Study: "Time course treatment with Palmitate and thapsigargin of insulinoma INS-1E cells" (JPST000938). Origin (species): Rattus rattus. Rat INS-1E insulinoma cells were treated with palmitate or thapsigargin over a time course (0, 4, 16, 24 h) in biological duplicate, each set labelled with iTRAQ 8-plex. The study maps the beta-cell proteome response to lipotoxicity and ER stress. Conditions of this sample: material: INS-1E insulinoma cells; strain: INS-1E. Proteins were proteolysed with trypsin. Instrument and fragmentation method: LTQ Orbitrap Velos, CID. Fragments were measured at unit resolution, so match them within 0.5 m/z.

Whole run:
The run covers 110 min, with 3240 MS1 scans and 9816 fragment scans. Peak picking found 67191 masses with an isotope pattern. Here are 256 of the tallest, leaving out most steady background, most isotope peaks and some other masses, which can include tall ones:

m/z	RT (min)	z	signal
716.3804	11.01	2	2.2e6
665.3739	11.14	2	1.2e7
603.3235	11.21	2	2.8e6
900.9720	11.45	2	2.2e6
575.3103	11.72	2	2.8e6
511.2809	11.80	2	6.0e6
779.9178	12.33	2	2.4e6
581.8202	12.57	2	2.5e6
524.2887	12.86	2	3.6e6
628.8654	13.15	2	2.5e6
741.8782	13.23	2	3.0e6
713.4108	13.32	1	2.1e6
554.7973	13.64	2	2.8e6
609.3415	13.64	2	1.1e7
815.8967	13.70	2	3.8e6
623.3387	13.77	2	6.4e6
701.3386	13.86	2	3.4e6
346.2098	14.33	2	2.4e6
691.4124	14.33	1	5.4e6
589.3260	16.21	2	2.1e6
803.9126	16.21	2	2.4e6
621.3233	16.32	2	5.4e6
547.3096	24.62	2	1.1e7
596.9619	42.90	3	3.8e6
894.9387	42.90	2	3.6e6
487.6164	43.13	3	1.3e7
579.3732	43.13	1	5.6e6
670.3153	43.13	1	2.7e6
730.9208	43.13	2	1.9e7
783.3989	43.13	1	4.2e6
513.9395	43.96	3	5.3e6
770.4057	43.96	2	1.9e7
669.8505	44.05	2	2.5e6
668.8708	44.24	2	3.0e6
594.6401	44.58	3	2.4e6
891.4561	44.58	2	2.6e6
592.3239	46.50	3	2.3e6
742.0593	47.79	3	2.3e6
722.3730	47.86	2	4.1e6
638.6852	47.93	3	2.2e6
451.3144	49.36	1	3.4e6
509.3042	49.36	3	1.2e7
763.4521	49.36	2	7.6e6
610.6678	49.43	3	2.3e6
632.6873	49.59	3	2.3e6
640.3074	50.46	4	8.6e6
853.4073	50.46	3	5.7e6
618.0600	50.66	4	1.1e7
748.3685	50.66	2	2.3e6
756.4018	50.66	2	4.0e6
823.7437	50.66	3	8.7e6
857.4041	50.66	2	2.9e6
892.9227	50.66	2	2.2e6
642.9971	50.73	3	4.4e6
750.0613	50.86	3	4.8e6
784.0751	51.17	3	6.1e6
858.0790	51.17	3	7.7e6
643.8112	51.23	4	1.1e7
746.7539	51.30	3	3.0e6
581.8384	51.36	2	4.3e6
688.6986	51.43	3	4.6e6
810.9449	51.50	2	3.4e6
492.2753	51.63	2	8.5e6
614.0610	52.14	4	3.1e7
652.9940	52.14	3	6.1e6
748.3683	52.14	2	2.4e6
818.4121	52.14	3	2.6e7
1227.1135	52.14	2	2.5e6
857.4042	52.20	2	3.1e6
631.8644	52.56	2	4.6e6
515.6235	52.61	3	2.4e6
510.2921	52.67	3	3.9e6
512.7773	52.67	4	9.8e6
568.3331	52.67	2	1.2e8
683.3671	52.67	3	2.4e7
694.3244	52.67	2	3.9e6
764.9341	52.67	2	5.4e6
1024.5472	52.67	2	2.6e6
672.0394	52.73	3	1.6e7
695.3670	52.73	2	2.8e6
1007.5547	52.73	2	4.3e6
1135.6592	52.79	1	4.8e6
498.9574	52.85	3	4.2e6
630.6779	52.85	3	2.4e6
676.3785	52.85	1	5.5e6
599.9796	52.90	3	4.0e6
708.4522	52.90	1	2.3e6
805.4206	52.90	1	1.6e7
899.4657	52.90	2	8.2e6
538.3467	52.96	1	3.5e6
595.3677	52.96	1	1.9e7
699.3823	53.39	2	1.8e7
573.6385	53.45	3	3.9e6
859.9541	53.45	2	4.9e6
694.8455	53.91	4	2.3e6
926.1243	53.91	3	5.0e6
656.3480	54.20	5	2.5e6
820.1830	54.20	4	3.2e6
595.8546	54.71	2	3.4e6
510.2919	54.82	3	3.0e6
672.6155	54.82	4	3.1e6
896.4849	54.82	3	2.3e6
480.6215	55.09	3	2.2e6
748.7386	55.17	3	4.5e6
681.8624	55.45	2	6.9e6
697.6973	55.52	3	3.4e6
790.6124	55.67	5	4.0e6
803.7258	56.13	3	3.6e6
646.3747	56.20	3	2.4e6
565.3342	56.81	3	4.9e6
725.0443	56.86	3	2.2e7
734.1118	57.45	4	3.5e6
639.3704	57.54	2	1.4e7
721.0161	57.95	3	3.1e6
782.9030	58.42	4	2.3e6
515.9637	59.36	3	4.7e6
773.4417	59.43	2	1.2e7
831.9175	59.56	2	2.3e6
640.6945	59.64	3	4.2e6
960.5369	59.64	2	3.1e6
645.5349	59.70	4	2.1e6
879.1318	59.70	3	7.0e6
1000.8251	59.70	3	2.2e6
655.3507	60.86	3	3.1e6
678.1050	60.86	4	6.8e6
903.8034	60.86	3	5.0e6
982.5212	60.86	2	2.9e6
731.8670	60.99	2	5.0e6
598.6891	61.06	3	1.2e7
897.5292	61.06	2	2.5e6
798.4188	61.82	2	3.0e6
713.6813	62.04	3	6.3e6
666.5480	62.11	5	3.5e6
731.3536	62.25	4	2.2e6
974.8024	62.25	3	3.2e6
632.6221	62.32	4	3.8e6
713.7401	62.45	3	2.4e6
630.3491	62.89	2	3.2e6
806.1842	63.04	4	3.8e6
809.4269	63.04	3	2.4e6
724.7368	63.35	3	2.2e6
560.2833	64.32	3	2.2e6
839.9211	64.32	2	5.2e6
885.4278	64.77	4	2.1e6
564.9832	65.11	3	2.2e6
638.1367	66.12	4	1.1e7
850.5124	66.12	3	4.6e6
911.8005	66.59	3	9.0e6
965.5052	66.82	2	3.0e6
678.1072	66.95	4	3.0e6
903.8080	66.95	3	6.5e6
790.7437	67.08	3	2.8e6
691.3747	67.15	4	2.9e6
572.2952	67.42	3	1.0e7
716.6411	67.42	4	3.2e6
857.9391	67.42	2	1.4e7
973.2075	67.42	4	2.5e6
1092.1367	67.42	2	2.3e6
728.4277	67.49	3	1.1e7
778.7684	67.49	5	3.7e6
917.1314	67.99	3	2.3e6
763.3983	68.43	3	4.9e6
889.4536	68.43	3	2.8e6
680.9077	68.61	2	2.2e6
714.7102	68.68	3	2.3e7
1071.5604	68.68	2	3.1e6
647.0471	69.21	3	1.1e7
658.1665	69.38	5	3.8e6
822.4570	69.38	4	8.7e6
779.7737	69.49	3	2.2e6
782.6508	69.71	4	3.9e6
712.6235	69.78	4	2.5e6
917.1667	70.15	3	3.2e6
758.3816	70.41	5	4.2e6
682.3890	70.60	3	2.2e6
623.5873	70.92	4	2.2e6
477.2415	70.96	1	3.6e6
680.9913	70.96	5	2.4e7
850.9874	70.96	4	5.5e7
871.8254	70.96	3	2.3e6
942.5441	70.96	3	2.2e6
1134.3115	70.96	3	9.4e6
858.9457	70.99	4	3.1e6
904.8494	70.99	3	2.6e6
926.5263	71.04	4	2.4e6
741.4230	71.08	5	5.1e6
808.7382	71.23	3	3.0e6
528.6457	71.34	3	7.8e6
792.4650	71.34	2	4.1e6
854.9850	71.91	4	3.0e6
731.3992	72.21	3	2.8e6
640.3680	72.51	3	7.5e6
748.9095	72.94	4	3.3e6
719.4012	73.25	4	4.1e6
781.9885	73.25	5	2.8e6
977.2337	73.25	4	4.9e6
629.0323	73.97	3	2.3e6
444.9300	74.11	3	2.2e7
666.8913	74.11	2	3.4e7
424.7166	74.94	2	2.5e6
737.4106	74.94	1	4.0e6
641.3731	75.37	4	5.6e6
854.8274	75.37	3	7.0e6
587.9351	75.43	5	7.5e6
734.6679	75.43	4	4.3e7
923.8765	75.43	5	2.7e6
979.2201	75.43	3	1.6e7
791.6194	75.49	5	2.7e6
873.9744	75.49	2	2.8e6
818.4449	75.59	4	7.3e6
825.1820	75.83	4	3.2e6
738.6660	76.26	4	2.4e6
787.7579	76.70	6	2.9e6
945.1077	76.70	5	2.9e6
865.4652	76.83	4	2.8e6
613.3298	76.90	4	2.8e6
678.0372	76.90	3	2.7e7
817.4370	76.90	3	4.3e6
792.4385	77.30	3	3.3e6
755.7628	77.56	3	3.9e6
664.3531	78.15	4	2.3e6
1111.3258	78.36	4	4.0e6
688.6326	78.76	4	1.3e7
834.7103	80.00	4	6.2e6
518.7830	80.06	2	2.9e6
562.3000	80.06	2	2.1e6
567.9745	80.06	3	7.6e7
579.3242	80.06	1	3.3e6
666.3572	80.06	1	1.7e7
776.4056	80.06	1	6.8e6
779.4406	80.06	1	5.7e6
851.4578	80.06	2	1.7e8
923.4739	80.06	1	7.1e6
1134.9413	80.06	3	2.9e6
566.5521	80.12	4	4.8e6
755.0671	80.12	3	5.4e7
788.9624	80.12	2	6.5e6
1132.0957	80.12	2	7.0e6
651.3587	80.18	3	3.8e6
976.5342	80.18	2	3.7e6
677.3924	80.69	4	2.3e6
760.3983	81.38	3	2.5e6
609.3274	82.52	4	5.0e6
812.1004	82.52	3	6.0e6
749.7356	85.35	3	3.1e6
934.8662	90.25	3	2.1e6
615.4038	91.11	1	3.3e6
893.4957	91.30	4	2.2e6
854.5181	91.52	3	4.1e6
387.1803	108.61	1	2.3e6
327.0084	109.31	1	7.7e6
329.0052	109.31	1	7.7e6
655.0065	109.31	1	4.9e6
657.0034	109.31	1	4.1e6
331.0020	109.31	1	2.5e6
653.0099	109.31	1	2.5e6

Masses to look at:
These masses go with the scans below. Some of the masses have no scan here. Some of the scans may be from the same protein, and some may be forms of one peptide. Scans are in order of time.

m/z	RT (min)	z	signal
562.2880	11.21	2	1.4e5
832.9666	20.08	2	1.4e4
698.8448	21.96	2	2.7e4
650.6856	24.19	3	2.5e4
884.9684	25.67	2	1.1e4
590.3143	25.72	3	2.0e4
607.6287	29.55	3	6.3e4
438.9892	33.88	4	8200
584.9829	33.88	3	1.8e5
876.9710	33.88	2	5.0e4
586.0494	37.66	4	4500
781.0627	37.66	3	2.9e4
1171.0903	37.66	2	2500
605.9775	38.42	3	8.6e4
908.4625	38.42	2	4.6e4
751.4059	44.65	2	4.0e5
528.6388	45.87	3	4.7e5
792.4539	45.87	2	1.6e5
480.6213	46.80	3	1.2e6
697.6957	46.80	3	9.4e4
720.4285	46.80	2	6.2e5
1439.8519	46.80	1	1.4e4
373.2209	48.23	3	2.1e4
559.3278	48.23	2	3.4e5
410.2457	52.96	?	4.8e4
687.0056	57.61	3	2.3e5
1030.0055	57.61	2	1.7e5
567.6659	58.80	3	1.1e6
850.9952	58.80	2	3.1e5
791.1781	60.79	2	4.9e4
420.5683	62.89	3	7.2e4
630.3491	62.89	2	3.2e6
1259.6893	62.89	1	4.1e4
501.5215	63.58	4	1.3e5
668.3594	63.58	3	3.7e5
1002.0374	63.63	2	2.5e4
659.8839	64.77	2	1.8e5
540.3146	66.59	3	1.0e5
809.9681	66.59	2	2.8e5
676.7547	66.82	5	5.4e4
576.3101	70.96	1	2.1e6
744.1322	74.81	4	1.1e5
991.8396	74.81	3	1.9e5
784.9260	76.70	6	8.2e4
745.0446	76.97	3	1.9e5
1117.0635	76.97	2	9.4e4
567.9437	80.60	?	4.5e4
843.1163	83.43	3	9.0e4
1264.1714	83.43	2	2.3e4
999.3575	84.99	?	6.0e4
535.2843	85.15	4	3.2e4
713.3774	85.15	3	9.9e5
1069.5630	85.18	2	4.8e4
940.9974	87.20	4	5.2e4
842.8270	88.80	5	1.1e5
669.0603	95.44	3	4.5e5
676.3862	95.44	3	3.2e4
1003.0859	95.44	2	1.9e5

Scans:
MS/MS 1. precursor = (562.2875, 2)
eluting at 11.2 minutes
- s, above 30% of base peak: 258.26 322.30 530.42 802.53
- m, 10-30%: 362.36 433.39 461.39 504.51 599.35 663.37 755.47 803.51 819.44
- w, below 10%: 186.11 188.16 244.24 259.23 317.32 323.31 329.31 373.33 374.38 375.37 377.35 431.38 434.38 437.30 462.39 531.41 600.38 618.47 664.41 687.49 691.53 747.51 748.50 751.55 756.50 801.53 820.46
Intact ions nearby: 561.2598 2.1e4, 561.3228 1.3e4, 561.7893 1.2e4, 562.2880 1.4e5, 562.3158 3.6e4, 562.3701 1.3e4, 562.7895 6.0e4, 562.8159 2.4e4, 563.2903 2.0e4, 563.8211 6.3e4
Peptide candidates: {"(+304.21)-GVPEDM(+15.99)R": "35%"}
Source protein: Kalirin (Kalrn, P97924, Rattus norvegicus), if the peptide is right
Peak annotations:
322.30 → y2+
362.36 → b1+
433.39 → a2+
437.30 → y3+
461.39 → b2+
462.39 → b2+ 13C
530.42 → a3+
663.37 → y5+
664.41 → y5+ 13C
687.49 → b4+
802.53 → b5+
803.51 → b5+ 13C

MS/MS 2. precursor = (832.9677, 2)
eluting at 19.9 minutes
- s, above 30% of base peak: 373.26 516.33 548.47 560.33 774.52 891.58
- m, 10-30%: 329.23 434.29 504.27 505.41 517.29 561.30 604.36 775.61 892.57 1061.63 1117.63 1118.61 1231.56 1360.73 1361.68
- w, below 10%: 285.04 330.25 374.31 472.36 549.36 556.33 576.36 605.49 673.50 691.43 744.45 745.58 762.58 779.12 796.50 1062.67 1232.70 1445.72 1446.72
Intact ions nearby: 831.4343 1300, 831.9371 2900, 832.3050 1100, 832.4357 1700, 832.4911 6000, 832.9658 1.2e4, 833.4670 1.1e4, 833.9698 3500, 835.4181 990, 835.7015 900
Peptide candidates: {"(+304.21)-EAVSAEPEPK(+304.21)": "99%"}
Source protein: ubiquitinyl hydrolase 1 (Otud4, A0ABK0LA32, Rattus norvegicus)
Peak annotations:
434.29 → b1+
505.41 → b2+
548.47 → y2+
549.36 → y2+ 13C
576.36 → a3+
604.36 → b3+
605.49 → b3+ 13C
673.50 → b4-H2O+
691.43 → b4+
744.45 → b5-H2O+
762.58 → b5+
774.52 → y4+
775.61 → y4+ 13C
891.58 → b6+
892.57 → b6+ 13C
1061.63 → y7+
1062.67 → y7+ 13C
1117.63 → b8+
1118.61 → b8+ 13C
1231.56 → y9+
1232.70 → y9+ 13C

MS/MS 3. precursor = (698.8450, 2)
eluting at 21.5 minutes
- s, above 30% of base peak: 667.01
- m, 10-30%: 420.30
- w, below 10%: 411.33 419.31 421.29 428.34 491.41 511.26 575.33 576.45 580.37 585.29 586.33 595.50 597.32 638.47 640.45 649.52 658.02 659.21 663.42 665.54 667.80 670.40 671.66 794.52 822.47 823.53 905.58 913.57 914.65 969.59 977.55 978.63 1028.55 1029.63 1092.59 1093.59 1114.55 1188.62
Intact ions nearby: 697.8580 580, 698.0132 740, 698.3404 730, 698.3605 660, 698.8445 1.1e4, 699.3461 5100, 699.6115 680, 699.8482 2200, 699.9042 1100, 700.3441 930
Peptide candidates: {"(+304.21)-DC(+57.02)IEM(+15.99)PGVR": "90%"}
Source protein: Lectin, mannose-binding 2-like (Lman2l, A0A8I6G604, Rattus norvegicus)
Peak annotations:
420.30 → b1+
421.29 → b1+ 13C
428.34 → y4+
575.33 → y5+
576.45 → y5+ 13C
580.37 → b2+
665.54 → a3+
822.47 → b4+
823.53 → b4+ 13C
969.59 → b5+
977.55 → y8+
978.63 → y8+ 13C

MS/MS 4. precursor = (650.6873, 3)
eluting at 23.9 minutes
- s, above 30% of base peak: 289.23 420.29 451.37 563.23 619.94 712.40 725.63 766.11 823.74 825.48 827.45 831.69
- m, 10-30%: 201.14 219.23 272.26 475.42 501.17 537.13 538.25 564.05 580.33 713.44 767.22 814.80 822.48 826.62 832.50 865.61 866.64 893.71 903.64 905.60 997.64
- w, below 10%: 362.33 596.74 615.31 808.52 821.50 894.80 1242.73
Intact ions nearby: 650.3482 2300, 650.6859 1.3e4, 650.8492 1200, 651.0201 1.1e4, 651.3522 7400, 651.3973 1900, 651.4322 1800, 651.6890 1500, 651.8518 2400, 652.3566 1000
Peptide candidates: {"(+304.21)-DASK(+304.21)DLPNPDNR": "99%"}
Source protein: Transcription factor 20 (Tcf20, A0A8I5YBI4, Rattus norvegicus)
Peak annotations:
272.26 → y2-NH3+
289.23 → y2+
420.29 → b1+
501.17 → y4+
563.23 → b5++
615.31 → y5+
619.94 → b6++
712.40 → y6+
713.44 → y6+ 13C
725.63 → b8++
766.11 → y11++
822.48 → b10-H2O++
825.48 → y7+
826.62 → y7+ 13C
831.69 → b10++

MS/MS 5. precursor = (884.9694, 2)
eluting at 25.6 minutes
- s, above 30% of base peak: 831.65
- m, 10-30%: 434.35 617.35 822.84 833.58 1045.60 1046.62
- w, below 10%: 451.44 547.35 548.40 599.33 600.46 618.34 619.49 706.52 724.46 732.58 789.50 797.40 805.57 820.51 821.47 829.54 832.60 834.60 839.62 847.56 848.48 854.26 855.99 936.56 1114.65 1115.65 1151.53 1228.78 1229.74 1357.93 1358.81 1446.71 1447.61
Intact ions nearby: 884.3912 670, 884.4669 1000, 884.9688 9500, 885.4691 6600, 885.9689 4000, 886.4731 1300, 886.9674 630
Peptide candidates: {"(+304.21)-ELANTPDC(+57.02)P(+15.99)K(+304.21)": "90%"}
Source protein: Phosphatidylinositol transfer protein beta isoform (Pitpnb, P53812, Rattus norvegicus)
Peak annotations:
434.35 → b1+
451.44 → y1+
600.46 → b3-H2O+
706.52 → y3-H2O+
724.46 → y3+
732.58 → b4+
805.57 → a5+
833.58 → b5+
834.60 → b5+ 13C
839.62 → y4+
936.56 → y5+
1045.60 → b7+
1046.62 → b7+ 13C
1151.53 → y7+

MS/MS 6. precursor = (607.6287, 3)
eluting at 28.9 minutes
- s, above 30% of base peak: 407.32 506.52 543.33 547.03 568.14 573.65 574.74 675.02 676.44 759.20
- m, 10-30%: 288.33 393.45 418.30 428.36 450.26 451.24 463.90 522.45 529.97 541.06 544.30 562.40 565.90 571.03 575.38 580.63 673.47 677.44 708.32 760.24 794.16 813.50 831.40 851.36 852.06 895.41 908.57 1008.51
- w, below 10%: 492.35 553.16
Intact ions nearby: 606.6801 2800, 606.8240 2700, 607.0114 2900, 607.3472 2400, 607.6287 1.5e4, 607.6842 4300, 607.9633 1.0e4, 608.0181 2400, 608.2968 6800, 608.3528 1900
Peptide candidates: {"(+304.21)-LEEHLGRM(+15.99)ENGDT": "99%"}
Source protein: Coronin-1B (Coro1b, O89046, Rattus norvegicus)
Peak annotations:
407.32 → b4++
418.30 → b1+
463.90 → b5++
492.35 → b6++
529.97 → b11+++
568.14 → b12+++
573.65 → y10++
676.44 → b3+
677.44 → b3+ 13C
708.32 → b9++
794.16 → b11++
813.50 → b4+
851.36 → b12++
895.41 → y8+
908.57 → b5-H2O+
1008.51 → y9+

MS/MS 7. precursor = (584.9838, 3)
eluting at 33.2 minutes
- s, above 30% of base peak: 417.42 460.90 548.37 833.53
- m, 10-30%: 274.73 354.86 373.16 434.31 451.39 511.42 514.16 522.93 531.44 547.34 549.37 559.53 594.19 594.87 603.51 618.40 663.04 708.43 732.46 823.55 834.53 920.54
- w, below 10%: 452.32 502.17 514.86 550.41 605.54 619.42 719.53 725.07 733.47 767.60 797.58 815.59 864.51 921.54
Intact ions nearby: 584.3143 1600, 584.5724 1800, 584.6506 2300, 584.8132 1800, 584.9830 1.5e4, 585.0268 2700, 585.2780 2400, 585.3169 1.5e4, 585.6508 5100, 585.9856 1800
Against scan 5, the neutral mass is about 15.99 Da lighter. Recurring here: that scan's b1+, b4+, b5+ and y1+. Moved by the same mass: scan 5's y3+ to 708.43, y4+ to 823.55, y5+ to 920.54.
Peptide candidates: {"(+304.21)-ELANTPDC(+57.02)PK(+304.21)": "99%"}
Source protein: Phosphatidylinositol transfer protein beta isoform (Pitpnb, P53812, Rattus norvegicus)
Peak annotations:
354.86 → y3++
417.42 → b5++
434.31 → b1+
451.39 → y1+
452.32 → y1+ 13C
460.90 → y5++
511.42 → y6++
531.44 → y2-NH3+
547.34 → b2+
548.37 → y2+
549.37 → y2+ 13C
559.53 → y7-H2O++
603.51 → b8++
618.40 → b3+
619.42 → b3+ 13C
708.43 → y3+
732.46 → b4+
733.47 → b4+ 13C
815.59 → b5-H2O+
823.55 → y4+
833.53 → b5+
834.53 → b5+ 13C
920.54 → y5+
921.54 → y5+ 13C

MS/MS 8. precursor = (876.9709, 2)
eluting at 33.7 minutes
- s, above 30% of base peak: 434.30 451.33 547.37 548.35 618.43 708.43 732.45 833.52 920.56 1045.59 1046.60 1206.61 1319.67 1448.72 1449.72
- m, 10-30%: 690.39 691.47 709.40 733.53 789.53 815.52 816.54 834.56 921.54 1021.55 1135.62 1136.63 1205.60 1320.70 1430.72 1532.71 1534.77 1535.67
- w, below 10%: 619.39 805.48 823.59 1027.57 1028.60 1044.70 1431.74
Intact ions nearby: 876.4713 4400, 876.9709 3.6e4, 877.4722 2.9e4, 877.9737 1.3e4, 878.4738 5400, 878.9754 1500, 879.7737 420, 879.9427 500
The same neutral mass as scan 7, at another charge and at about the same time. The peaks in common include that scan's b3+, b4+, b5+, y1+, y2+, y3+, y4+ and y5+.
Peptide candidates: {"(+304.21)-ELANTPDC(+57.02)PK(+304.21)": "99%"}
Source protein: Phosphatidylinositol transfer protein beta isoform (Pitpnb, P53812, Rattus norvegicus)
Peak annotations:
434.30 → b1+
451.33 → y1+
547.37 → b2+
548.35 → y2+
618.43 → b3+
619.39 → b3+ 13C
690.39 → y3-H2O+
691.47 → y3-NH3+
708.43 → y3+
709.40 → y3+ 13C
732.45 → b4+
733.53 → b4+ 13C
805.48 → y4-H2O+ or a5+
815.52 → b5-H2O+
816.54 → b5-H2O+ 13C
823.59 → y4+
833.52 → b5+
834.56 → b5+ 13C
920.56 → y5+
921.54 → y5+ 13C
1021.55 → y6+
1027.57 → b7-H2O+
1028.60 → b7-NH3+
1045.59 → b7+
1046.60 → b7+ 13C
1135.62 → y7+
1136.63 → y7+ 13C
1205.60 → b8+
1206.61 → y8+
1319.67 → y9+
1320.70 → y9+ 13C

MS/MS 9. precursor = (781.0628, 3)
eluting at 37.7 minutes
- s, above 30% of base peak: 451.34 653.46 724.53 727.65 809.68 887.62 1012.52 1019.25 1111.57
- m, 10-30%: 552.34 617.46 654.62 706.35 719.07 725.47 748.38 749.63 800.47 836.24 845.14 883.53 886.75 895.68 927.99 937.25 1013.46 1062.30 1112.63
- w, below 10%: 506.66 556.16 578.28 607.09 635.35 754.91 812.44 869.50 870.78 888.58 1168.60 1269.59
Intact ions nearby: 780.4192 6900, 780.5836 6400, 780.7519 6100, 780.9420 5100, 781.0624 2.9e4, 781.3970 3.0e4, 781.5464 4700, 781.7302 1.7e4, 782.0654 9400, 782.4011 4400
Peptide candidates: {"(+304.21)-DSM(+15.99)SAAEVGTGQYATTK(+304.21)": "99%"}
Source protein: Erythrocyte membrane protein band 4.1-like 3 (Epb41l3, A6KF70, Rattus norvegicus)
Peak annotations:
451.34 → y1+
552.34 → y2+
556.16 → b8++
607.09 → y9-H2O++
635.35 → b10++
653.46 → y3+
654.62 → y3+ 13C
719.07 → b12-H2O++
724.53 → y4+
725.47 → y4+ 13C
727.65 → b12++
809.68 → b13++
812.44 → b5+
845.14 → b14++
869.50 → y5-H2O+
883.53 → b6+
887.62 → y5+
888.58 → y5+ 13C
895.68 → b15++
1012.52 → b7+
1013.46 → b7+ 13C
1111.57 → b8+
1112.63 → b8+ 13C
1168.60 → b9+
1269.59 → b10+

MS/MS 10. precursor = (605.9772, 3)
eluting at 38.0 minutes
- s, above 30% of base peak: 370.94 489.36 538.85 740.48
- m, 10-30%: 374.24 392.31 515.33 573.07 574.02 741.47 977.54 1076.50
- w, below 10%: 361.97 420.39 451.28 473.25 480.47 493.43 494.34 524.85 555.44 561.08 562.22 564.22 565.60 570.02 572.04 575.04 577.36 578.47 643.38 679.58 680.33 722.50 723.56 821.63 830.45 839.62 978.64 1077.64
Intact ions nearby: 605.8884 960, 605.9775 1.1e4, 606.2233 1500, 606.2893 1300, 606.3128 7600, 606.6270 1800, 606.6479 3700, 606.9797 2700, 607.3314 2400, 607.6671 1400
Peptide candidates: {"(+304.21)-SPDPEM(+15.99)VPQGSPVR": "99%"}
Source protein: Protein transport protein sec16 (Sec16a, A0A8I5ZTA3, Rattus norvegicus)
Peak annotations:
370.94 → y7++
392.31 → b1+
420.39 → y8++
489.36 → b2+
515.33 → y5+
538.85 → b7++
643.38 → y6+
740.48 → y7+
741.47 → y7+ 13C
830.45 → b5+
839.62 → y8+
977.54 → b6+
978.64 → b6+ 13C
1076.50 → b7+
1077.64 → b7+ 13C

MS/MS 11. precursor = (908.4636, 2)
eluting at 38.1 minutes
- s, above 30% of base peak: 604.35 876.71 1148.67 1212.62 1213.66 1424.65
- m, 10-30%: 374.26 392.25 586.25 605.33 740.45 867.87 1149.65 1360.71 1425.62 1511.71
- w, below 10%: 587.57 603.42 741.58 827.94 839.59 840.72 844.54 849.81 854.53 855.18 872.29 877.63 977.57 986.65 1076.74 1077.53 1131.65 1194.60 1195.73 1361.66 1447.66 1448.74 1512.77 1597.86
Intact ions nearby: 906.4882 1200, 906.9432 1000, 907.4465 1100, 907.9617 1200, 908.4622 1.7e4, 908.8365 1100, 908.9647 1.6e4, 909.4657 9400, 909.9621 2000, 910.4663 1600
Same neutral mass as scan 10, at another charge and at about the same time. Recurring here: scan 10's b1+, b6+, b7+, y7+ and y8+.
Peptide candidates: {"(+304.21)-SPDPEM(+15.99)VPQGSPVR": "90%"}
Source protein: Protein transport protein sec16 (Sec16a, A0A8I5ZTA3, Rattus norvegicus)
Peak annotations:
392.25 → b1+
586.25 → b3-H2O+
604.35 → b3+
605.33 → b3+ 13C
740.45 → y7+
741.58 → y7+ 13C
839.59 → y8+
977.57 → b6+
986.65 → y9+
1076.74 → b7+
1194.60 → y11-H2O+
1195.73 → y11-H2O+ 13C
1212.62 → y11+
1213.66 → y11+ 13C
1424.65 → y13+
1425.62 → y13+ 13C

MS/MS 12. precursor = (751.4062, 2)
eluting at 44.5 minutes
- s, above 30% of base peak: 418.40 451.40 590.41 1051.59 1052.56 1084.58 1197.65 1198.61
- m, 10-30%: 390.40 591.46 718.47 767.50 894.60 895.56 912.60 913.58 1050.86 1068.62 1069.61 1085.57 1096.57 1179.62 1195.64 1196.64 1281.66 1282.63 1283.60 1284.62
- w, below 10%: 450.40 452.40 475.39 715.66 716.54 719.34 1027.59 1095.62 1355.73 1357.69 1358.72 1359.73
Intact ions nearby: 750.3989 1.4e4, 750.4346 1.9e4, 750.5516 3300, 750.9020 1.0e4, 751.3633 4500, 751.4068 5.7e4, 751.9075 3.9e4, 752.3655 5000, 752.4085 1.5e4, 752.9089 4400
Peptide candidates: unidentified

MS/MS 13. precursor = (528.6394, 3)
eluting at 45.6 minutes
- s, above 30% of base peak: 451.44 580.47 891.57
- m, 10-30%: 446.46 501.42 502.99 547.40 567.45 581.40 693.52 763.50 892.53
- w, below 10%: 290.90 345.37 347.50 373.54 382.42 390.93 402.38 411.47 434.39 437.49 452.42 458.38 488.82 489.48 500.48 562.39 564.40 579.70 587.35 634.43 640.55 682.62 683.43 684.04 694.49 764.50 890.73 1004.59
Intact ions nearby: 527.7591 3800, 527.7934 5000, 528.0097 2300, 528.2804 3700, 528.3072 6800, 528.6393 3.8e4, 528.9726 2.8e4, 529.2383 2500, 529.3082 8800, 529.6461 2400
Peptide candidates: {"(+304.21)-ELSEQIEK(+304.21)": "90%"}
Source protein: Ezrin (Ezr, P31977, Rattus norvegicus)
Peak annotations:
290.90 → y2++
347.50 → y3++
382.42 → b4++
402.38 → y4-H2O++
411.47 → y4++
434.39 → b1+ or y1-NH3+
437.49 → b5-H2O++
446.46 → b5++
451.44 → y1+
452.42 → y1+ 13C
502.99 → b6++
547.40 → b2+
562.39 → y2-H2O+
580.47 → y2+
581.40 → y2+ 13C
634.43 → b3+
693.52 → y3+
694.49 → y3+ 13C
763.50 → b4+
764.50 → b4+ 13C
891.57 → b5+
892.53 → b5+ 13C
1004.59 → b6+

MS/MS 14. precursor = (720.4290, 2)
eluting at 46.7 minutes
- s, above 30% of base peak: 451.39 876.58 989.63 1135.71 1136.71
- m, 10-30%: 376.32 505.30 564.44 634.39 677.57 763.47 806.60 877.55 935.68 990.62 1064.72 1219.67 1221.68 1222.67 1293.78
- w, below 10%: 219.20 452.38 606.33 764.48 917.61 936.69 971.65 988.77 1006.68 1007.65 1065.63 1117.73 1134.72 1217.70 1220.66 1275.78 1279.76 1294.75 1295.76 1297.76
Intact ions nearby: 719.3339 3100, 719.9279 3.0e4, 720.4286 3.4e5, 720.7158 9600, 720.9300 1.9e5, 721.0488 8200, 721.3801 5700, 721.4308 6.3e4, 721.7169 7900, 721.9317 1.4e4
Peptide candidates: {"(+304.21)-AEEELIK(+304.21)": "95%"}
Source protein: Myc box-dependent-interacting protein 1 (Bin1, O08839, Rattus norvegicus)
Peak annotations:
376.32 → b1+
451.39 → y1+
452.38 → y1+ 13C
505.30 → b2+
564.44 → y2+
606.33 → a3+
634.39 → b3+
677.57 → y3+
763.47 → b4+
764.48 → b4+ 13C
806.60 → y4+
876.58 → b5+
877.55 → b5+ 13C
917.61 → y5-H2O+
935.68 → y5+
936.69 → y5+ 13C
971.65 → b6-H2O+
989.63 → b6+
990.62 → b6+ 13C
1064.72 → y6+
1065.63 → y6+ 13C

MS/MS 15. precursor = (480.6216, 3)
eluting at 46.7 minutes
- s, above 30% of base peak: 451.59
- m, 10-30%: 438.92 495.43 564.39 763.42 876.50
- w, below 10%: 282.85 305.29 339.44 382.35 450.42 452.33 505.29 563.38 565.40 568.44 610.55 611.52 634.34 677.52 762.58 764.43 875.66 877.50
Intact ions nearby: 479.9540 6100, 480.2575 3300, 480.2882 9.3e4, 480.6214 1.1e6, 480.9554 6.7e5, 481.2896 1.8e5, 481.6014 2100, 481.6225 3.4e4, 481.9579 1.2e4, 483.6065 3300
Same neutral mass as scan 14, at another charge and at about the same time. The peaks in common include that scan's b2+, b3+, b4+, b5+, y1+, y2+ and y3+.
Peptide candidates: {"(+304.21)-AEEELIK(+304.21)": "85%"}
Source protein: Myc box-dependent-interacting protein 1 (Bin1, O08839, Rattus norvegicus)
Peak annotations:
282.85 → y2++
382.35 → b4++
438.92 → b5++
451.59 → y1+
495.43 → b6++
505.29 → b2+
564.39 → y2+
565.40 → y2+ 13C
634.34 → b3+
677.52 → y3+
763.42 → b4+
764.43 → b4+ 13C
876.50 → b5+
877.50 → b5+ 13C

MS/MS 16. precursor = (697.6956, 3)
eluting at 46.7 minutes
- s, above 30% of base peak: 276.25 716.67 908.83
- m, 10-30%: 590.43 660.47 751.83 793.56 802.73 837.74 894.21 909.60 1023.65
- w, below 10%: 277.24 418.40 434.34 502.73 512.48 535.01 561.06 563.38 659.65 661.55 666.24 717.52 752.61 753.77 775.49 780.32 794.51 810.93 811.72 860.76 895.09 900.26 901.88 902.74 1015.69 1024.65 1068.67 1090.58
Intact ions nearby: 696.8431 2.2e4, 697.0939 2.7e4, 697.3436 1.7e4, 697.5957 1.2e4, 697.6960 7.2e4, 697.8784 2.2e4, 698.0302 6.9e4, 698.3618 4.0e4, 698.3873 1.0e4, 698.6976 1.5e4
Peptide candidates: {"(+304.21)-LGDRYNPPVDATPDTR": "99%"}
Source protein: DDB1- and CUL4-associated factor 11 (Dcaf11, Q5M9G8, Rattus norvegicus)
Peak annotations:
276.25 → y2+
418.40 → b1+
512.48 → b6++
535.01 → y10++
561.06 → b7++
590.43 → b3+
660.47 → y6+
661.55 → y6+ 13C
716.67 → b10++
751.83 → y13++ or b11++
775.49 → y7+
793.56 → b12-H2O++
802.73 → b12++
837.74 → y15++
908.83 → b14++
1023.65 → b6+
1024.65 → b6+ 13C
1068.67 → y10+

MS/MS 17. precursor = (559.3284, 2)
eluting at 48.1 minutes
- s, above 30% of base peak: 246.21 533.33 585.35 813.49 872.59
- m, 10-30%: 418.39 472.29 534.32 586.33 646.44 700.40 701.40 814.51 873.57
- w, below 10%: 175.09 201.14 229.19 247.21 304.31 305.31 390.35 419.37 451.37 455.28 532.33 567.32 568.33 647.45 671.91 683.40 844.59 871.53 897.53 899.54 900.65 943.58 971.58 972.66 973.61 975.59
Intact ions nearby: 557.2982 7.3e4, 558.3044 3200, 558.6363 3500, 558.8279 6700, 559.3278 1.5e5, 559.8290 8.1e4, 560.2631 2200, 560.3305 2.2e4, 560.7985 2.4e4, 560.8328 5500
Peptide candidates: {"(+304.21)-IDLPEAR": "98%"}
Source protein: Isoform 5a of Paired box protein Pax-6 (Pax6, P63016-2, Rattus norvegicus) (or a close relative)
Peak annotations:
175.09 → y1+
229.19 → y2-NH3+
246.21 → y2+
390.35 → a1+
418.39 → b1+
419.37 → b1+ 13C
455.28 → y4-NH3+
472.29 → y4+
533.33 → b2+
534.32 → b2+ 13C
567.32 → y5-H2O+
585.35 → y5+
586.33 → y5+ 13C
646.44 → b3+
647.45 → b3+ 13C
683.40 → y6-NH3+
700.40 → y6+
701.40 → y6+ 13C
844.59 → a5+
872.59 → b5+
873.57 → b5+ 13C
943.58 → b6+

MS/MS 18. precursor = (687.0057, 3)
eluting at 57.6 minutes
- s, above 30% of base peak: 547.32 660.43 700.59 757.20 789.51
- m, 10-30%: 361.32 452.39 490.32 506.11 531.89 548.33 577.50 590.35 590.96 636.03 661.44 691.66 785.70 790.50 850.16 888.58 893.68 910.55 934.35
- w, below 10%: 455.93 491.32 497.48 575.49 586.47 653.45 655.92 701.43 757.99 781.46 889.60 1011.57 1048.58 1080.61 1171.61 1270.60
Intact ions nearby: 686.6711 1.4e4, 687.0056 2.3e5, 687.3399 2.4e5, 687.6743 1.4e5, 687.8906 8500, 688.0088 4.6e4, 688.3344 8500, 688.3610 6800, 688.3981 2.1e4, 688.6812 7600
Peptide candidates: {"(+304.21)-FSNQETC(+57.02)VEIGESVR": "99%"}
Source protein: Ribose-phosphate pyrophosphokinase 1 (Prps1, P60892, Rattus norvegicus)
Peak annotations:
361.32 → y3+
452.39 → b1+
455.93 → b5++
490.32 → y4+
491.32 → y4+ 13C
547.32 → y5+
548.33 → y5+ 13C
575.49 → y10++
577.50 → b7-H2O++
586.47 → b7++
636.03 → b8++
653.45 → b3+
660.43 → y6+
661.44 → y6+ 13C
691.66 → b9-H2O++
700.59 → b9++
757.20 → b10++
781.46 → b4+
785.70 → b11++
789.51 → y7+
790.50 → y7+ 13C
850.16 → b12++
888.58 → y8+
889.60 → y8+ 13C
893.68 → b13++
910.55 → b5+
1011.57 → b6+
1048.58 → y9+
1171.61 → b7+
1270.60 → b8+

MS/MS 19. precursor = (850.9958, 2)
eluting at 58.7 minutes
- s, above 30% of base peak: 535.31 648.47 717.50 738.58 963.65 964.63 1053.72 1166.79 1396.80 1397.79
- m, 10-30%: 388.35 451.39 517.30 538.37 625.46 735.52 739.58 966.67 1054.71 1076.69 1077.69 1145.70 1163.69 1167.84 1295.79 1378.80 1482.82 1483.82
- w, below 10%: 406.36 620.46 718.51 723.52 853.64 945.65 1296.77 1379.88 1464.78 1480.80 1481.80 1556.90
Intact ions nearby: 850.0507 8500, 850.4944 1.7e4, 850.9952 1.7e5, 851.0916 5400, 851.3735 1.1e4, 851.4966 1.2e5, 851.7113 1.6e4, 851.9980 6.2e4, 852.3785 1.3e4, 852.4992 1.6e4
Peptide candidates: {"(+304.21)-TELSIDISSK(+304.21)": "99%"}
Source protein: Septin-9 (Sept9, B2GVB4, Rattus norvegicus)
Peak annotations:
406.36 → b1+
451.39 → y1+
517.30 → b2-H2O+
535.31 → b2+
538.37 → y2+
620.46 → a3+
625.46 → y3+
648.47 → b3+
717.50 → b4-H2O+
718.51 → b4-H2O+ 13C
735.52 → b4+
738.58 → y4+
739.58 → y4+ 13C
853.64 → y5+
945.65 → b6-H2O+
963.65 → b6+
964.63 → b6+ 13C
966.67 → y6+
1053.72 → y7+
1054.71 → y7+ 13C
1076.69 → b7+
1077.69 → b7+ 13C
1145.70 → b8-H2O+
1163.69 → b8+
1166.79 → y8+
1167.84 → y8+ 13C
1295.79 → y9+
1296.77 → y9+ 13C

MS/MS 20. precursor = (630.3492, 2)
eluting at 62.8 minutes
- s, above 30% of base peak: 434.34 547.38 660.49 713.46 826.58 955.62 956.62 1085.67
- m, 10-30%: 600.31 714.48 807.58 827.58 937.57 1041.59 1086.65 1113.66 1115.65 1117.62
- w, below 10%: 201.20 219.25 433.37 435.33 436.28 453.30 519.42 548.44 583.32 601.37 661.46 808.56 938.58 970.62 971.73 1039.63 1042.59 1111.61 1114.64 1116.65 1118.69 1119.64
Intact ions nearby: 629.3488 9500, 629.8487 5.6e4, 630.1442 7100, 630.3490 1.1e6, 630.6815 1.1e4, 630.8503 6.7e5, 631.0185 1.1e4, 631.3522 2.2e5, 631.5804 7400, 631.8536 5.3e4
Peptide candidates: {"(+304.21)-EILFYDR": "99%"}
Source protein: tRNA (cytosine(34)-C(5))-methyltransferase (Nsun2, D4A3S8, Rattus norvegicus)
Peak annotations:
434.34 → b1+
453.30 → y3+
519.42 → a2+
547.38 → b2+
548.44 → b2+ 13C
583.32 → y4-NH3+
600.31 → y4+
601.37 → y4+ 13C
660.49 → b3+
661.46 → b3+ 13C
713.46 → y5+
714.48 → y5+ 13C
807.58 → b4+
826.58 → y6+
827.58 → y6+ 13C
970.62 → b5+
971.73 → b5+ 13C
1085.67 → b6+
1086.65 → b6+ 13C

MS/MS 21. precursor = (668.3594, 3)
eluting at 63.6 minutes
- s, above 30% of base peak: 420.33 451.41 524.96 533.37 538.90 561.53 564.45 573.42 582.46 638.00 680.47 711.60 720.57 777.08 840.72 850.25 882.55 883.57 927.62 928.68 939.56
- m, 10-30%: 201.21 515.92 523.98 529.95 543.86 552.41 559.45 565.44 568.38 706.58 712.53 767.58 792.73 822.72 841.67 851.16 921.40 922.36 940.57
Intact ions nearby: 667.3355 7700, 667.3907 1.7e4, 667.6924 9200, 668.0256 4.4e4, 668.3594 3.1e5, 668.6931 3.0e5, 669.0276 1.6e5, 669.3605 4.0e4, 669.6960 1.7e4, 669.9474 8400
Peptide candidates: {"(+304.21)-DLFSDGHSEFLK(+304.21)": "99%"}
Source protein: Protein disulfide-isomerase A3 (Pdia3, P11598, Rattus norvegicus)
Peak annotations:
420.33 → b1+
451.41 → y1+
523.98 → y6-H2O++
529.95 → b7-H2O++
533.37 → b2+
538.90 → b7++
552.41 → y7-H2O++
561.53 → y7++
564.45 → y2+
565.44 → y2+ 13C
582.46 → b8++
638.00 → b9-H2O++
680.47 → b3+
711.60 → y3+
712.53 → y3+ 13C
720.57 → b10++
767.58 → b4+
777.08 → b11++
792.73 → y11++
840.72 → y4+
841.67 → y4+ 13C
882.55 → b5+
883.57 → b5+ 13C
927.62 → y5+
928.68 → y5+ 13C
939.56 → b6+
940.57 → b6+ 13C

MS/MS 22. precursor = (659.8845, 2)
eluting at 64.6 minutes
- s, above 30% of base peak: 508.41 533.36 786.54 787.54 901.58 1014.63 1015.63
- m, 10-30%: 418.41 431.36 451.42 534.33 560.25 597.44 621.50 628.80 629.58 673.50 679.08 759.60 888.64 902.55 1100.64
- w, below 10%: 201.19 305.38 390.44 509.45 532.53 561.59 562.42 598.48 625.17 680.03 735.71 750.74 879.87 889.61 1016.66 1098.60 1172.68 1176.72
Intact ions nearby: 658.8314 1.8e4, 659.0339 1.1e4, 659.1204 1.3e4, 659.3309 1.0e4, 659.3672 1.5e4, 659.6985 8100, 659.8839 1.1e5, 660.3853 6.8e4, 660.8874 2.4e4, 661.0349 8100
Peptide candidates: {"(+304.21)-LDILEQQR": "99%"}
Source protein: Rab effector Noc2 (Rph3al, O54880, Rattus norvegicus)
Peak annotations:
390.44 → a1+
418.41 → b1+
431.36 → y3+
451.42 → y7++
533.36 → b2+
534.33 → b2+ 13C
560.25 → y4+
673.50 → y5+
759.60 → b4+
786.54 → y6+
787.54 → y6+ 13C
888.64 → b5+
889.61 → b5+ 13C
901.58 → y7+
902.55 → y7+ 13C
1016.66 → b6+

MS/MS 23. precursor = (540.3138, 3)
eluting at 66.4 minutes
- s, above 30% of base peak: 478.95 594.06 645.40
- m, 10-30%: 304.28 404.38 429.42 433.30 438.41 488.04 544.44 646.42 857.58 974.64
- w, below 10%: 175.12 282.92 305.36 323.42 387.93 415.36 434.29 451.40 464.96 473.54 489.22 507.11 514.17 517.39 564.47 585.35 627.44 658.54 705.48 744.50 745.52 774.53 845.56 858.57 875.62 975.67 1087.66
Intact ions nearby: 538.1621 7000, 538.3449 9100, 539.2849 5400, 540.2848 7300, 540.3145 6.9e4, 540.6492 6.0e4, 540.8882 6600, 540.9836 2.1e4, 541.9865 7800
Peptide candidates: {"(+304.21)-VLQETVLVEER": "99%"}
Source protein: Erythrocyte membrane protein band 4.1-like 3 (Epb41l3, A6KF70, Rattus norvegicus)
Peak annotations:
175.12 → y1+
304.28 → y2+
404.38 → b1+
415.36 → y3-H2O+
429.42 → b5-H2O++
433.30 → y3+
434.29 → y3+ 13C
438.41 → b5++
478.95 → b6-H2O++ or y8-H2O++
488.04 → b6++ or y8++
517.39 → b2+
544.44 → b7++
594.06 → b8++
645.40 → y5+
646.42 → y5+ 13C
658.54 → b9++
744.50 → y6+
745.52 → y6+ 13C
774.53 → b4+
845.56 → y7+
857.58 → b5-H2O+
875.62 → b5+
974.64 → y8+ or b6+
1087.66 → b7+

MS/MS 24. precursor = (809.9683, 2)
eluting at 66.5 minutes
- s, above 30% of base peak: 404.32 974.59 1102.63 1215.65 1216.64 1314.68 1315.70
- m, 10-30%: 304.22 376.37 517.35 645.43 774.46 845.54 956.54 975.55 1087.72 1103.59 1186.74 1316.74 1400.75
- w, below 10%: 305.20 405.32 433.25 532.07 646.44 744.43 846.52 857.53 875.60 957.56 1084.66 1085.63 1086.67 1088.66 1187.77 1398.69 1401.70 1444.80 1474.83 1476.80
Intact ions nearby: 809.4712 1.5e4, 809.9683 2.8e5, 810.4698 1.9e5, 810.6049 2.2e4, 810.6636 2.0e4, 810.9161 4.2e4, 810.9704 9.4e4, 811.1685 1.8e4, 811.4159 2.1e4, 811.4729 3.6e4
The same neutral mass as scan 23, in a different charge state and at about the same time. Shared peaks include that scan's b2+, b4+, b5+, b7+, y2+, y3+, y6+ and y7+.
Peptide candidates: {"(+304.21)-VLQETVLVEER": "99%"}
Source protein: Erythrocyte membrane protein band 4.1-like 3 (Epb41l3, A6KF70, Rattus norvegicus)
Peak annotations:
304.22 → y2+
376.37 → a1+
404.32 → b1+
405.32 → b1+ 13C
433.25 → y3+
517.35 → b2+
645.43 → b3+ or y5+
744.43 → y6+
774.46 → b4+
845.54 → y7+
846.52 → y7+ 13C
857.53 → b5-H2O+
875.60 → b5+
956.54 → b6-H2O+ or y8-H2O+
974.59 → y8+ or b6+
1084.66 → y9-H2O+
1085.63 → y9-NH3+
1086.67 → y9-NH3+ 13C
1087.72 → b7+
1088.66 → b7+ 13C
1102.63 → y9+
1103.59 → y9+ 13C
1186.74 → b8+
1187.77 → b8+ 13C
1215.65 → y10+
1216.64 → y10+ 13C
1444.80 → b10+

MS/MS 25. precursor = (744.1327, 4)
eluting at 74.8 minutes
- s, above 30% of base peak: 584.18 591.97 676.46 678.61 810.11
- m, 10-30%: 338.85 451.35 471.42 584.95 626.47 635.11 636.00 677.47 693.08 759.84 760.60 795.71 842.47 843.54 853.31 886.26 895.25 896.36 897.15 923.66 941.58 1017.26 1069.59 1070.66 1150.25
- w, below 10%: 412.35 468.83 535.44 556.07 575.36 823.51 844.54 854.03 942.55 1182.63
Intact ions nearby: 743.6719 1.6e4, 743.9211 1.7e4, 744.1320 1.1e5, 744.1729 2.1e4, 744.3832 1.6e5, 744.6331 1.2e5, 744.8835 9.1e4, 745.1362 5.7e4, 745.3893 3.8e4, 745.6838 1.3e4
Peptide candidates: {"(+304.21)-EFNFVQLSDAYSTGSSLM(+15.99)PQK(+304.21)": "99%"}
Source protein: Argininosuccinate lyase (Asl, P20673, Rattus norvegicus)
Peak annotations:
338.85 → y3++
412.35 → y4++
451.35 → y1+
468.83 → y5++
471.42 → b5++
535.44 → b6++
556.07 → y7++
584.18 → y8++
591.97 → b7++
635.11 → y9++
676.46 → y3+
677.47 → y3+ 13C
678.61 → y10++
693.08 → b9++
759.84 → y11++
795.71 → y12++
810.11 → b11++
823.51 → y4+
842.47 → b4+
843.54 → b4+ 13C
853.31 → b12++ or y13++
941.58 → b5+
942.55 → b5+ 13C
1017.26 → y16++
1069.59 → b6+
1070.66 → b6+ 13C
1182.63 → b7+

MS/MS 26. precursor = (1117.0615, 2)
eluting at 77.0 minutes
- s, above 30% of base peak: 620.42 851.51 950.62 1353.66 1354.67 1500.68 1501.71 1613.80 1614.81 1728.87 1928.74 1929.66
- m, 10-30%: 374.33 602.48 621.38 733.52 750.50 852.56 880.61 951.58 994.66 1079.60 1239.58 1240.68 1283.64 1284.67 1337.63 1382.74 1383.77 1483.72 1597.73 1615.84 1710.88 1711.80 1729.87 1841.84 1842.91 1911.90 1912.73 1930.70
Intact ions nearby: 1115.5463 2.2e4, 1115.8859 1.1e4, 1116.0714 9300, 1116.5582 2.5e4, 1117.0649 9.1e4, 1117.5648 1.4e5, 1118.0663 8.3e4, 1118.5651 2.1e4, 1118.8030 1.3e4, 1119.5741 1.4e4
Peptide candidates: {"(+304.21)-SLDLFNC(+57.02)EVTNLNAYR": "99%"}
Source protein: Acidic leucine-rich nuclear phosphoprotein 32 family member A (Anp32a, P49911, Rattus norvegicus)
Peak annotations:
602.48 → b3-H2O+
620.42 → b3+
621.38 → b3+ 13C
733.52 → b4+
750.50 → y6+
851.51 → y7+
880.61 → b5+
950.62 → y8+
951.58 → y8+ 13C
994.66 → b6+
1079.60 → y9+
1239.58 → y10+
1240.68 → y10+ 13C
1283.64 → b8+
1284.67 → b8+ 13C
1353.66 → y11+
1354.67 → y11+ 13C
1382.74 → b9+
1383.77 → b9+ 13C
1483.72 → b10+ or y12-NH3+
1500.68 → y12+
1501.71 → y12+ 13C
1597.73 → b11+
1613.80 → y13+
1614.81 → y13+ 13C
1710.88 → b12+
1711.80 → y14-NH3+
1728.87 → y14+
1729.87 → y14+ 13C
1841.84 → y15+
1842.91 → y15+ 13C

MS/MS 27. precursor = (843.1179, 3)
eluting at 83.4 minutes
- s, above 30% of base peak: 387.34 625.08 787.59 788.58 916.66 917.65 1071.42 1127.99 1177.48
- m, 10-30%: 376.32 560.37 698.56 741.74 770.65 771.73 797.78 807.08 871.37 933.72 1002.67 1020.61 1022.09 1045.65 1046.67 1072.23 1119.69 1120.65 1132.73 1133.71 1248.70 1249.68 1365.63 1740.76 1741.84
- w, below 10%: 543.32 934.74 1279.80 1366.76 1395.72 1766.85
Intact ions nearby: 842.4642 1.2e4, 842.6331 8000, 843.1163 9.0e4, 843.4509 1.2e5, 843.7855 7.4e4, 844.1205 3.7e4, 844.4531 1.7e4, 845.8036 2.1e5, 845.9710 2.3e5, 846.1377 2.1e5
Peptide candidates: {"(+304.21)-AHSVAAMFC(+57.02)TWAPHLRVLR": "90%"}
Source protein: RCG38529 (rCG_38529, A6KMD6, Rattus norvegicus)
Peak annotations:
376.32 → b1+
387.34 → y3+
543.32 → y4+
560.37 → b8++
625.08 → y10++
770.65 → b5+
1071.42 → b16++
1119.69 → b8+
1177.48 → b18++
1248.70 → y10+
1249.68 → y10+ 13C
1279.80 → b9+

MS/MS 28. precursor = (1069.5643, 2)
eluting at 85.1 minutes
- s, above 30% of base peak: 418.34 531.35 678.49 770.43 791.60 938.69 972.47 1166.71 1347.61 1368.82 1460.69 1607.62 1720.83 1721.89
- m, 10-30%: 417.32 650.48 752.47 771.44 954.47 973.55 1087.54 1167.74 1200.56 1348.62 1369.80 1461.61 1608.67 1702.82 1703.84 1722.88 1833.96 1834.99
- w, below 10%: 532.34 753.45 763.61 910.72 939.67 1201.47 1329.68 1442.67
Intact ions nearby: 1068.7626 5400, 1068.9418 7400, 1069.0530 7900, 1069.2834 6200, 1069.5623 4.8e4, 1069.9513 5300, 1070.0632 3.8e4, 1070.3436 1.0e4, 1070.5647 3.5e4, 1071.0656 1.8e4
Peptide candidates: {"(+304.21)-ILFIFIDSDHTDNQR": "99%"}
Source protein: Protein disulfide-isomerase (P4hb, P04785, Rattus norvegicus)
Peak annotations:
417.32 → y3+
418.34 → b1+
531.35 → b2+
650.48 → a3+
678.49 → b3+
752.47 → y6-H2O+
763.61 → a4+
770.43 → y6+
771.44 → y6+ 13C
791.60 → b4+
910.72 → a5+
938.69 → b5+
939.67 → b5+ 13C
954.47 → y8-H2O+
972.47 → y8+
973.55 → y8+ 13C
1087.54 → y9+
1166.71 → b7+
1167.74 → b7+ 13C
1200.56 → y10+
1201.47 → y10+ 13C
1329.68 → y11-H2O+
1347.61 → y11+
1348.62 → y11+ 13C
1368.82 → b9+
1369.80 → b9+ 13C
1442.67 → y12-H2O+
1460.69 → y12+
1461.61 → y12+ 13C
1607.62 → y13+
1608.67 → y13+ 13C
1702.82 → y14-H2O+
1720.83 → y14+

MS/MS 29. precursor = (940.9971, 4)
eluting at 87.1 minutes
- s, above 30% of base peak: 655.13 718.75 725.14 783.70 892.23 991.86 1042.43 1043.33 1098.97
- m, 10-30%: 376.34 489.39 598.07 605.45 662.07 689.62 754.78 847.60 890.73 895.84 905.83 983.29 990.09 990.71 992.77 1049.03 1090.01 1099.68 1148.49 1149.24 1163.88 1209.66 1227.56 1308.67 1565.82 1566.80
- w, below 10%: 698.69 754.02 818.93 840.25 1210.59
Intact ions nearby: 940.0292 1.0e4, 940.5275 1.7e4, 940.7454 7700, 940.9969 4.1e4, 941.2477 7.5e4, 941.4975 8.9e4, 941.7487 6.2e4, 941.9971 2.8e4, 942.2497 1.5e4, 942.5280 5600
Peptide candidates: {"(+304.21)-ALTQESC(+57.02)DVSAVLTQAM(+15.99)EALQDRPVLYK(+304.21)": "99%"}
Source protein: Conserved oligomeric Golgi complex subunit 6 (Cog6, Q68FP9, Rattus norvegicus)
Peak annotations:
376.34 → b1+
489.39 → b2+
598.07 → y7++
605.45 → b8++
655.13 → b9++
662.07 → y8++
718.75 → y9++
754.02 → y10++
783.70 → b12++ or y18-H2O+++
840.25 → b13++
847.60 → b5+
890.73 → b14++
892.23 → y12++
990.09 → b16++
991.86 → y14++
1042.43 → y15++
1098.97 → y16++
1148.49 → y17++
1163.88 → b19++
1209.66 → b8+
1210.59 → b8+ 13C
1227.56 → y19++
1308.67 → b9+
1565.82 → b12+
1566.80 → b12+ 13C

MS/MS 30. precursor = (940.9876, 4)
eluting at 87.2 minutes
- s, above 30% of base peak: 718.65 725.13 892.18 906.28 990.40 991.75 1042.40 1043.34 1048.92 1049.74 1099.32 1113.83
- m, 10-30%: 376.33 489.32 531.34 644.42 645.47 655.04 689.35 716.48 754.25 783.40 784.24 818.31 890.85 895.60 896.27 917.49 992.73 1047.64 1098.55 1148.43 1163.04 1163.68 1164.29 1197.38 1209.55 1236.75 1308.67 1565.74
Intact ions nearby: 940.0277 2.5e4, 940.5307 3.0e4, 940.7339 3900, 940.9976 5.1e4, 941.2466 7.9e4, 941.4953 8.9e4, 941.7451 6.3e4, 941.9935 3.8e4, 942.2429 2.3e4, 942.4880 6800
The same precursor as scan 29 and at about the same time. Recurring here: that scan's b16++, b19++, y10++, y12++, y14++, y15++, y16++ and y17++.
Peptide candidates: {"(+304.21)-ALTQESC(+57.02)DVSAVLTQAM(+15.99)EALQDRPVLYK(+304.21)": "90%"}
Source protein: Conserved oligomeric Golgi complex subunit 6 (Cog6, Q68FP9, Rattus norvegicus)
Peak annotations:
376.33 → b1+
489.32 → b2+
655.04 → b9++
718.65 → y9++ or b4+
754.25 → y10++
783.40 → b12++ or y18-H2O+++
890.85 → b14++
892.18 → y12++
917.49 → b6-NH3+
990.40 → b16++
991.75 → y14++
1042.40 → y15++
1098.55 → y16++
1148.43 → y17++
1163.68 → b19++
1209.55 → b8+
1308.67 → b9+
1565.74 → b12+

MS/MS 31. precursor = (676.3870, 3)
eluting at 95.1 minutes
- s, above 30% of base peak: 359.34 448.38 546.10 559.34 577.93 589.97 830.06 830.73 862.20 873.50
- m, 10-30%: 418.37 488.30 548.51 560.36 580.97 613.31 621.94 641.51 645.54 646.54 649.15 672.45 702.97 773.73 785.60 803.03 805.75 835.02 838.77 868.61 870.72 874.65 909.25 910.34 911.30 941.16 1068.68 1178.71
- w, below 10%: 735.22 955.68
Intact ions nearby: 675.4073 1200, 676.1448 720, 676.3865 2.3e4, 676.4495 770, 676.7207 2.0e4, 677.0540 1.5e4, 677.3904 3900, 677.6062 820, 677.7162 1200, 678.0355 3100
Peptide candidates: unidentified

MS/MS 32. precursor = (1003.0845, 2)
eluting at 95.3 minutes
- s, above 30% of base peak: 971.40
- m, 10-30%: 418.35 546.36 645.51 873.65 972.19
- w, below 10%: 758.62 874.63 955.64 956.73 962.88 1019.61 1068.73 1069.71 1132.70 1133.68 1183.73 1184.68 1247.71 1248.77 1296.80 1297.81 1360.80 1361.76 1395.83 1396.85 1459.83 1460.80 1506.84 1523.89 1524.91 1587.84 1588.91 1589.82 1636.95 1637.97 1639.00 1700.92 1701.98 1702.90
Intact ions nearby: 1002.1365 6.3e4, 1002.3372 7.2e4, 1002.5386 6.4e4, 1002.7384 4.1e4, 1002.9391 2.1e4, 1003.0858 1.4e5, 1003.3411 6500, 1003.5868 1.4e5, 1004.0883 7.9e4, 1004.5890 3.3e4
Peptide candidates: {"(+304.21)-IQVIDISM(+15.99)ILAEAIR": "90%"}
Source protein: Ribose-phosphate pyrophosphokinase 1 (Prps1, P60892, Rattus norvegicus) (or a close relative)
Peak annotations:
418.35 → b1+
546.36 → b2+
645.51 → b3+
758.62 → b4+
873.65 → b5+
874.63 → b5+ 13C
1019.61 → y9+
1132.70 → y10+
1133.68 → y10+ 13C
1247.71 → y11+
1248.77 → y11+ 13C
1360.80 → y12+
1361.76 → y12+ 13C
1459.83 → y13+
1460.80 → y13+ 13C
1587.84 → y14+
1588.91 → y14+ 13C
1700.92 → b13-NH3+
1701.98 → b13-NH3+ 13C

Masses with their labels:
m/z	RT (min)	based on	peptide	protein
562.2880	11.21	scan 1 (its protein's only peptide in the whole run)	(+304.21)-GVPEDM(+15.99)R (only a guess)	Kalrn, if the peptide is right (rests on one peptide)
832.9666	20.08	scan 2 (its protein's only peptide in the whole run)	(+304.21)-EAVSAEPEPK(+304.21)	Otud4 (rests on one peptide)
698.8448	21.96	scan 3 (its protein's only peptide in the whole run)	(+304.21)-DC(+57.02)IEM(+15.99)PGVR	Lman2l (rests on one peptide)
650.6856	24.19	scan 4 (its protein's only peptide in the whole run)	(+304.21)-DASK(+304.21)DLPNPDNR	Tcf20 (rests on one peptide)
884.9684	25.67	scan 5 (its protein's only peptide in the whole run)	(+304.21)-ELANTPDC(+57.02)P(+15.99)K(+304.21)	Pitpnb (rests on one peptide)
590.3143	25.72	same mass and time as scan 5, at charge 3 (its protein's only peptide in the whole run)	(+304.21)-ELANTPDC(+57.02)P(+15.99)K(+304.21)	Pitpnb (rests on one peptide)
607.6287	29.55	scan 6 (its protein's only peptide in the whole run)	(+304.21)-LEEHLGRM(+15.99)ENGDT	Coro1b (rests on one peptide)
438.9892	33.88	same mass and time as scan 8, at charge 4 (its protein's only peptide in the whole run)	(+304.21)-ELANTPDC(+57.02)PK(+304.21)	Pitpnb (rests on one peptide)
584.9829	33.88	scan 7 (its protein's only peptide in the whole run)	(+304.21)-ELANTPDC(+57.02)PK(+304.21)	Pitpnb (rests on one peptide)
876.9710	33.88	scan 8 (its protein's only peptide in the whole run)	(+304.21)-ELANTPDC(+57.02)PK(+304.21)	Pitpnb (rests on one peptide)
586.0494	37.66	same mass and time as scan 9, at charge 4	(+304.21)-DSM(+15.99)SAAEVGTGQYATTK(+304.21)	Epb41l3
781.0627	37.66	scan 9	(+304.21)-DSM(+15.99)SAAEVGTGQYATTK(+304.21)	Epb41l3
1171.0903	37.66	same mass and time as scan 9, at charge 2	(+304.21)-DSM(+15.99)SAAEVGTGQYATTK(+304.21)	Epb41l3
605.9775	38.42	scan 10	(+304.21)-SPDPEM(+15.99)VPQGSPVR	Sec16a
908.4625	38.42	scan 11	(+304.21)-SPDPEM(+15.99)VPQGSPVR	Sec16a
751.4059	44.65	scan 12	not assigned	-
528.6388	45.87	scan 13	(+304.21)-ELSEQIEK(+304.21)	Ezr
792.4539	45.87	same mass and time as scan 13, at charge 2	(+304.21)-ELSEQIEK(+304.21)	Ezr
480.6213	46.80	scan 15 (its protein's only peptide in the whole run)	(+304.21)-AEEELIK(+304.21)	Bin1 (rests on one peptide)
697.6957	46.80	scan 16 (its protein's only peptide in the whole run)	(+304.21)-LGDRYNPPVDATPDTR	Dcaf11 (rests on one peptide)
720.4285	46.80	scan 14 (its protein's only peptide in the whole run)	(+304.21)-AEEELIK(+304.21)	Bin1 (rests on one peptide)
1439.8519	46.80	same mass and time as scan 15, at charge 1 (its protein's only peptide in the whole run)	(+304.21)-AEEELIK(+304.21)	Bin1 (rests on one peptide)
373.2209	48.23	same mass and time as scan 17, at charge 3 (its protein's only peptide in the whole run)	(+304.21)-IDLPEAR	Pax6 (or a close relative) (rests on one peptide)
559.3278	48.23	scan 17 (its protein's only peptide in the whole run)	(+304.21)-IDLPEAR	Pax6 (or a close relative) (rests on one peptide)
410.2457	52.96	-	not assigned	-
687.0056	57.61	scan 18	(+304.21)-FSNQETC(+57.02)VEIGESVR	Prps1
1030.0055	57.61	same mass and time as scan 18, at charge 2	(+304.21)-FSNQETC(+57.02)VEIGESVR	Prps1
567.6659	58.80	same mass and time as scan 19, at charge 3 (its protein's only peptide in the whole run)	(+304.21)-TELSIDISSK(+304.21)	Sept9 (rests on one peptide)
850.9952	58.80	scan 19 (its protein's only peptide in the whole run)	(+304.21)-TELSIDISSK(+304.21)	Sept9 (rests on one peptide)
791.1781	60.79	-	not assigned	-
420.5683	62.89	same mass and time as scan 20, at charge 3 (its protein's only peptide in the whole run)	(+304.21)-EILFYDR	Nsun2 (rests on one peptide)
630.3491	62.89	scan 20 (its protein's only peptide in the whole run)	(+304.21)-EILFYDR	Nsun2 (rests on one peptide)
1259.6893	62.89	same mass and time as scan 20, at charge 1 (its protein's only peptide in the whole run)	(+304.21)-EILFYDR	Nsun2 (rests on one peptide)
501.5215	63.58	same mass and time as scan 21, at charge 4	(+304.21)-DLFSDGHSEFLK(+304.21)	Pdia3
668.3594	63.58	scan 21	(+304.21)-DLFSDGHSEFLK(+304.21)	Pdia3
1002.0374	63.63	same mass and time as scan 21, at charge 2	(+304.21)-DLFSDGHSEFLK(+304.21)	Pdia3
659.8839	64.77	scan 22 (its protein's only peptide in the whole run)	(+304.21)-LDILEQQR	Rph3al (rests on one peptide)
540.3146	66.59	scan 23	(+304.21)-VLQETVLVEER	Epb41l3
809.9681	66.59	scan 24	(+304.21)-VLQETVLVEER	Epb41l3
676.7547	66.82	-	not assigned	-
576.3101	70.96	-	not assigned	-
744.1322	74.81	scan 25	(+304.21)-EFNFVQLSDAYSTGSSLM(+15.99)PQK(+304.21)	Asl
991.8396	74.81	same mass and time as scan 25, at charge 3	(+304.21)-EFNFVQLSDAYSTGSSLM(+15.99)PQK(+304.21)	Asl
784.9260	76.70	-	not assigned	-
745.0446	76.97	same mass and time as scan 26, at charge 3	(+304.21)-SLDLFNC(+57.02)EVTNLNAYR	Anp32a
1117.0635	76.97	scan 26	(+304.21)-SLDLFNC(+57.02)EVTNLNAYR	Anp32a
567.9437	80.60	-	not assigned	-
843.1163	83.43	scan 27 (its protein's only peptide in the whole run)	(+304.21)-AHSVAAMFC(+57.02)TWAPHLRVLR	RCG38529 (A6KMD6) (rests on one peptide)
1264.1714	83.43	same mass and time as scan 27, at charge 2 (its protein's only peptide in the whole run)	(+304.21)-AHSVAAMFC(+57.02)TWAPHLRVLR	RCG38529 (A6KMD6) (rests on one peptide)
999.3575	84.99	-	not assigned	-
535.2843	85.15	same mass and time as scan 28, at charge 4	(+304.21)-ILFIFIDSDHTDNQR	P4hb
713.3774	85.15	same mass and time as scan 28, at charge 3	(+304.21)-ILFIFIDSDHTDNQR	P4hb
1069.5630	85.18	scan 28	(+304.21)-ILFIFIDSDHTDNQR	P4hb
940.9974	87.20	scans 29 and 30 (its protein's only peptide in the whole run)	(+304.21)-ALTQESC(+57.02)DVSAVLTQAM(+15.99)EALQDRPVLYK(+304.21)	Cog6 (rests on one peptide)
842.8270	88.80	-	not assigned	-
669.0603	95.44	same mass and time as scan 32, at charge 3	(+304.21)-IQVIDISM(+15.99)ILAEAIR	Prps1 (or a close relative)
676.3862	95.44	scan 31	not assigned	-
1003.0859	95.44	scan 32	(+304.21)-IQVIDISM(+15.99)ILAEAIR	Prps1 (or a close relative)

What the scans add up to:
- Scans 9, 23 and 24: 2 peptides of Erythrocyte membrane protein band 4.1-like 3 (Epb41l3, A6KF70, Rattus norvegicus). These scans cover residues 462-478 and 867-877 of its 1105 residues.
- Scans 18 and 32: 2 peptides of Ribose-phosphate pyrophosphokinase 1 (Prps1, P60892, Rattus norvegicus). These scans cover residues 35-49 and 287-301 of its 318 residues. 1 of the peptides could also come from a close relative.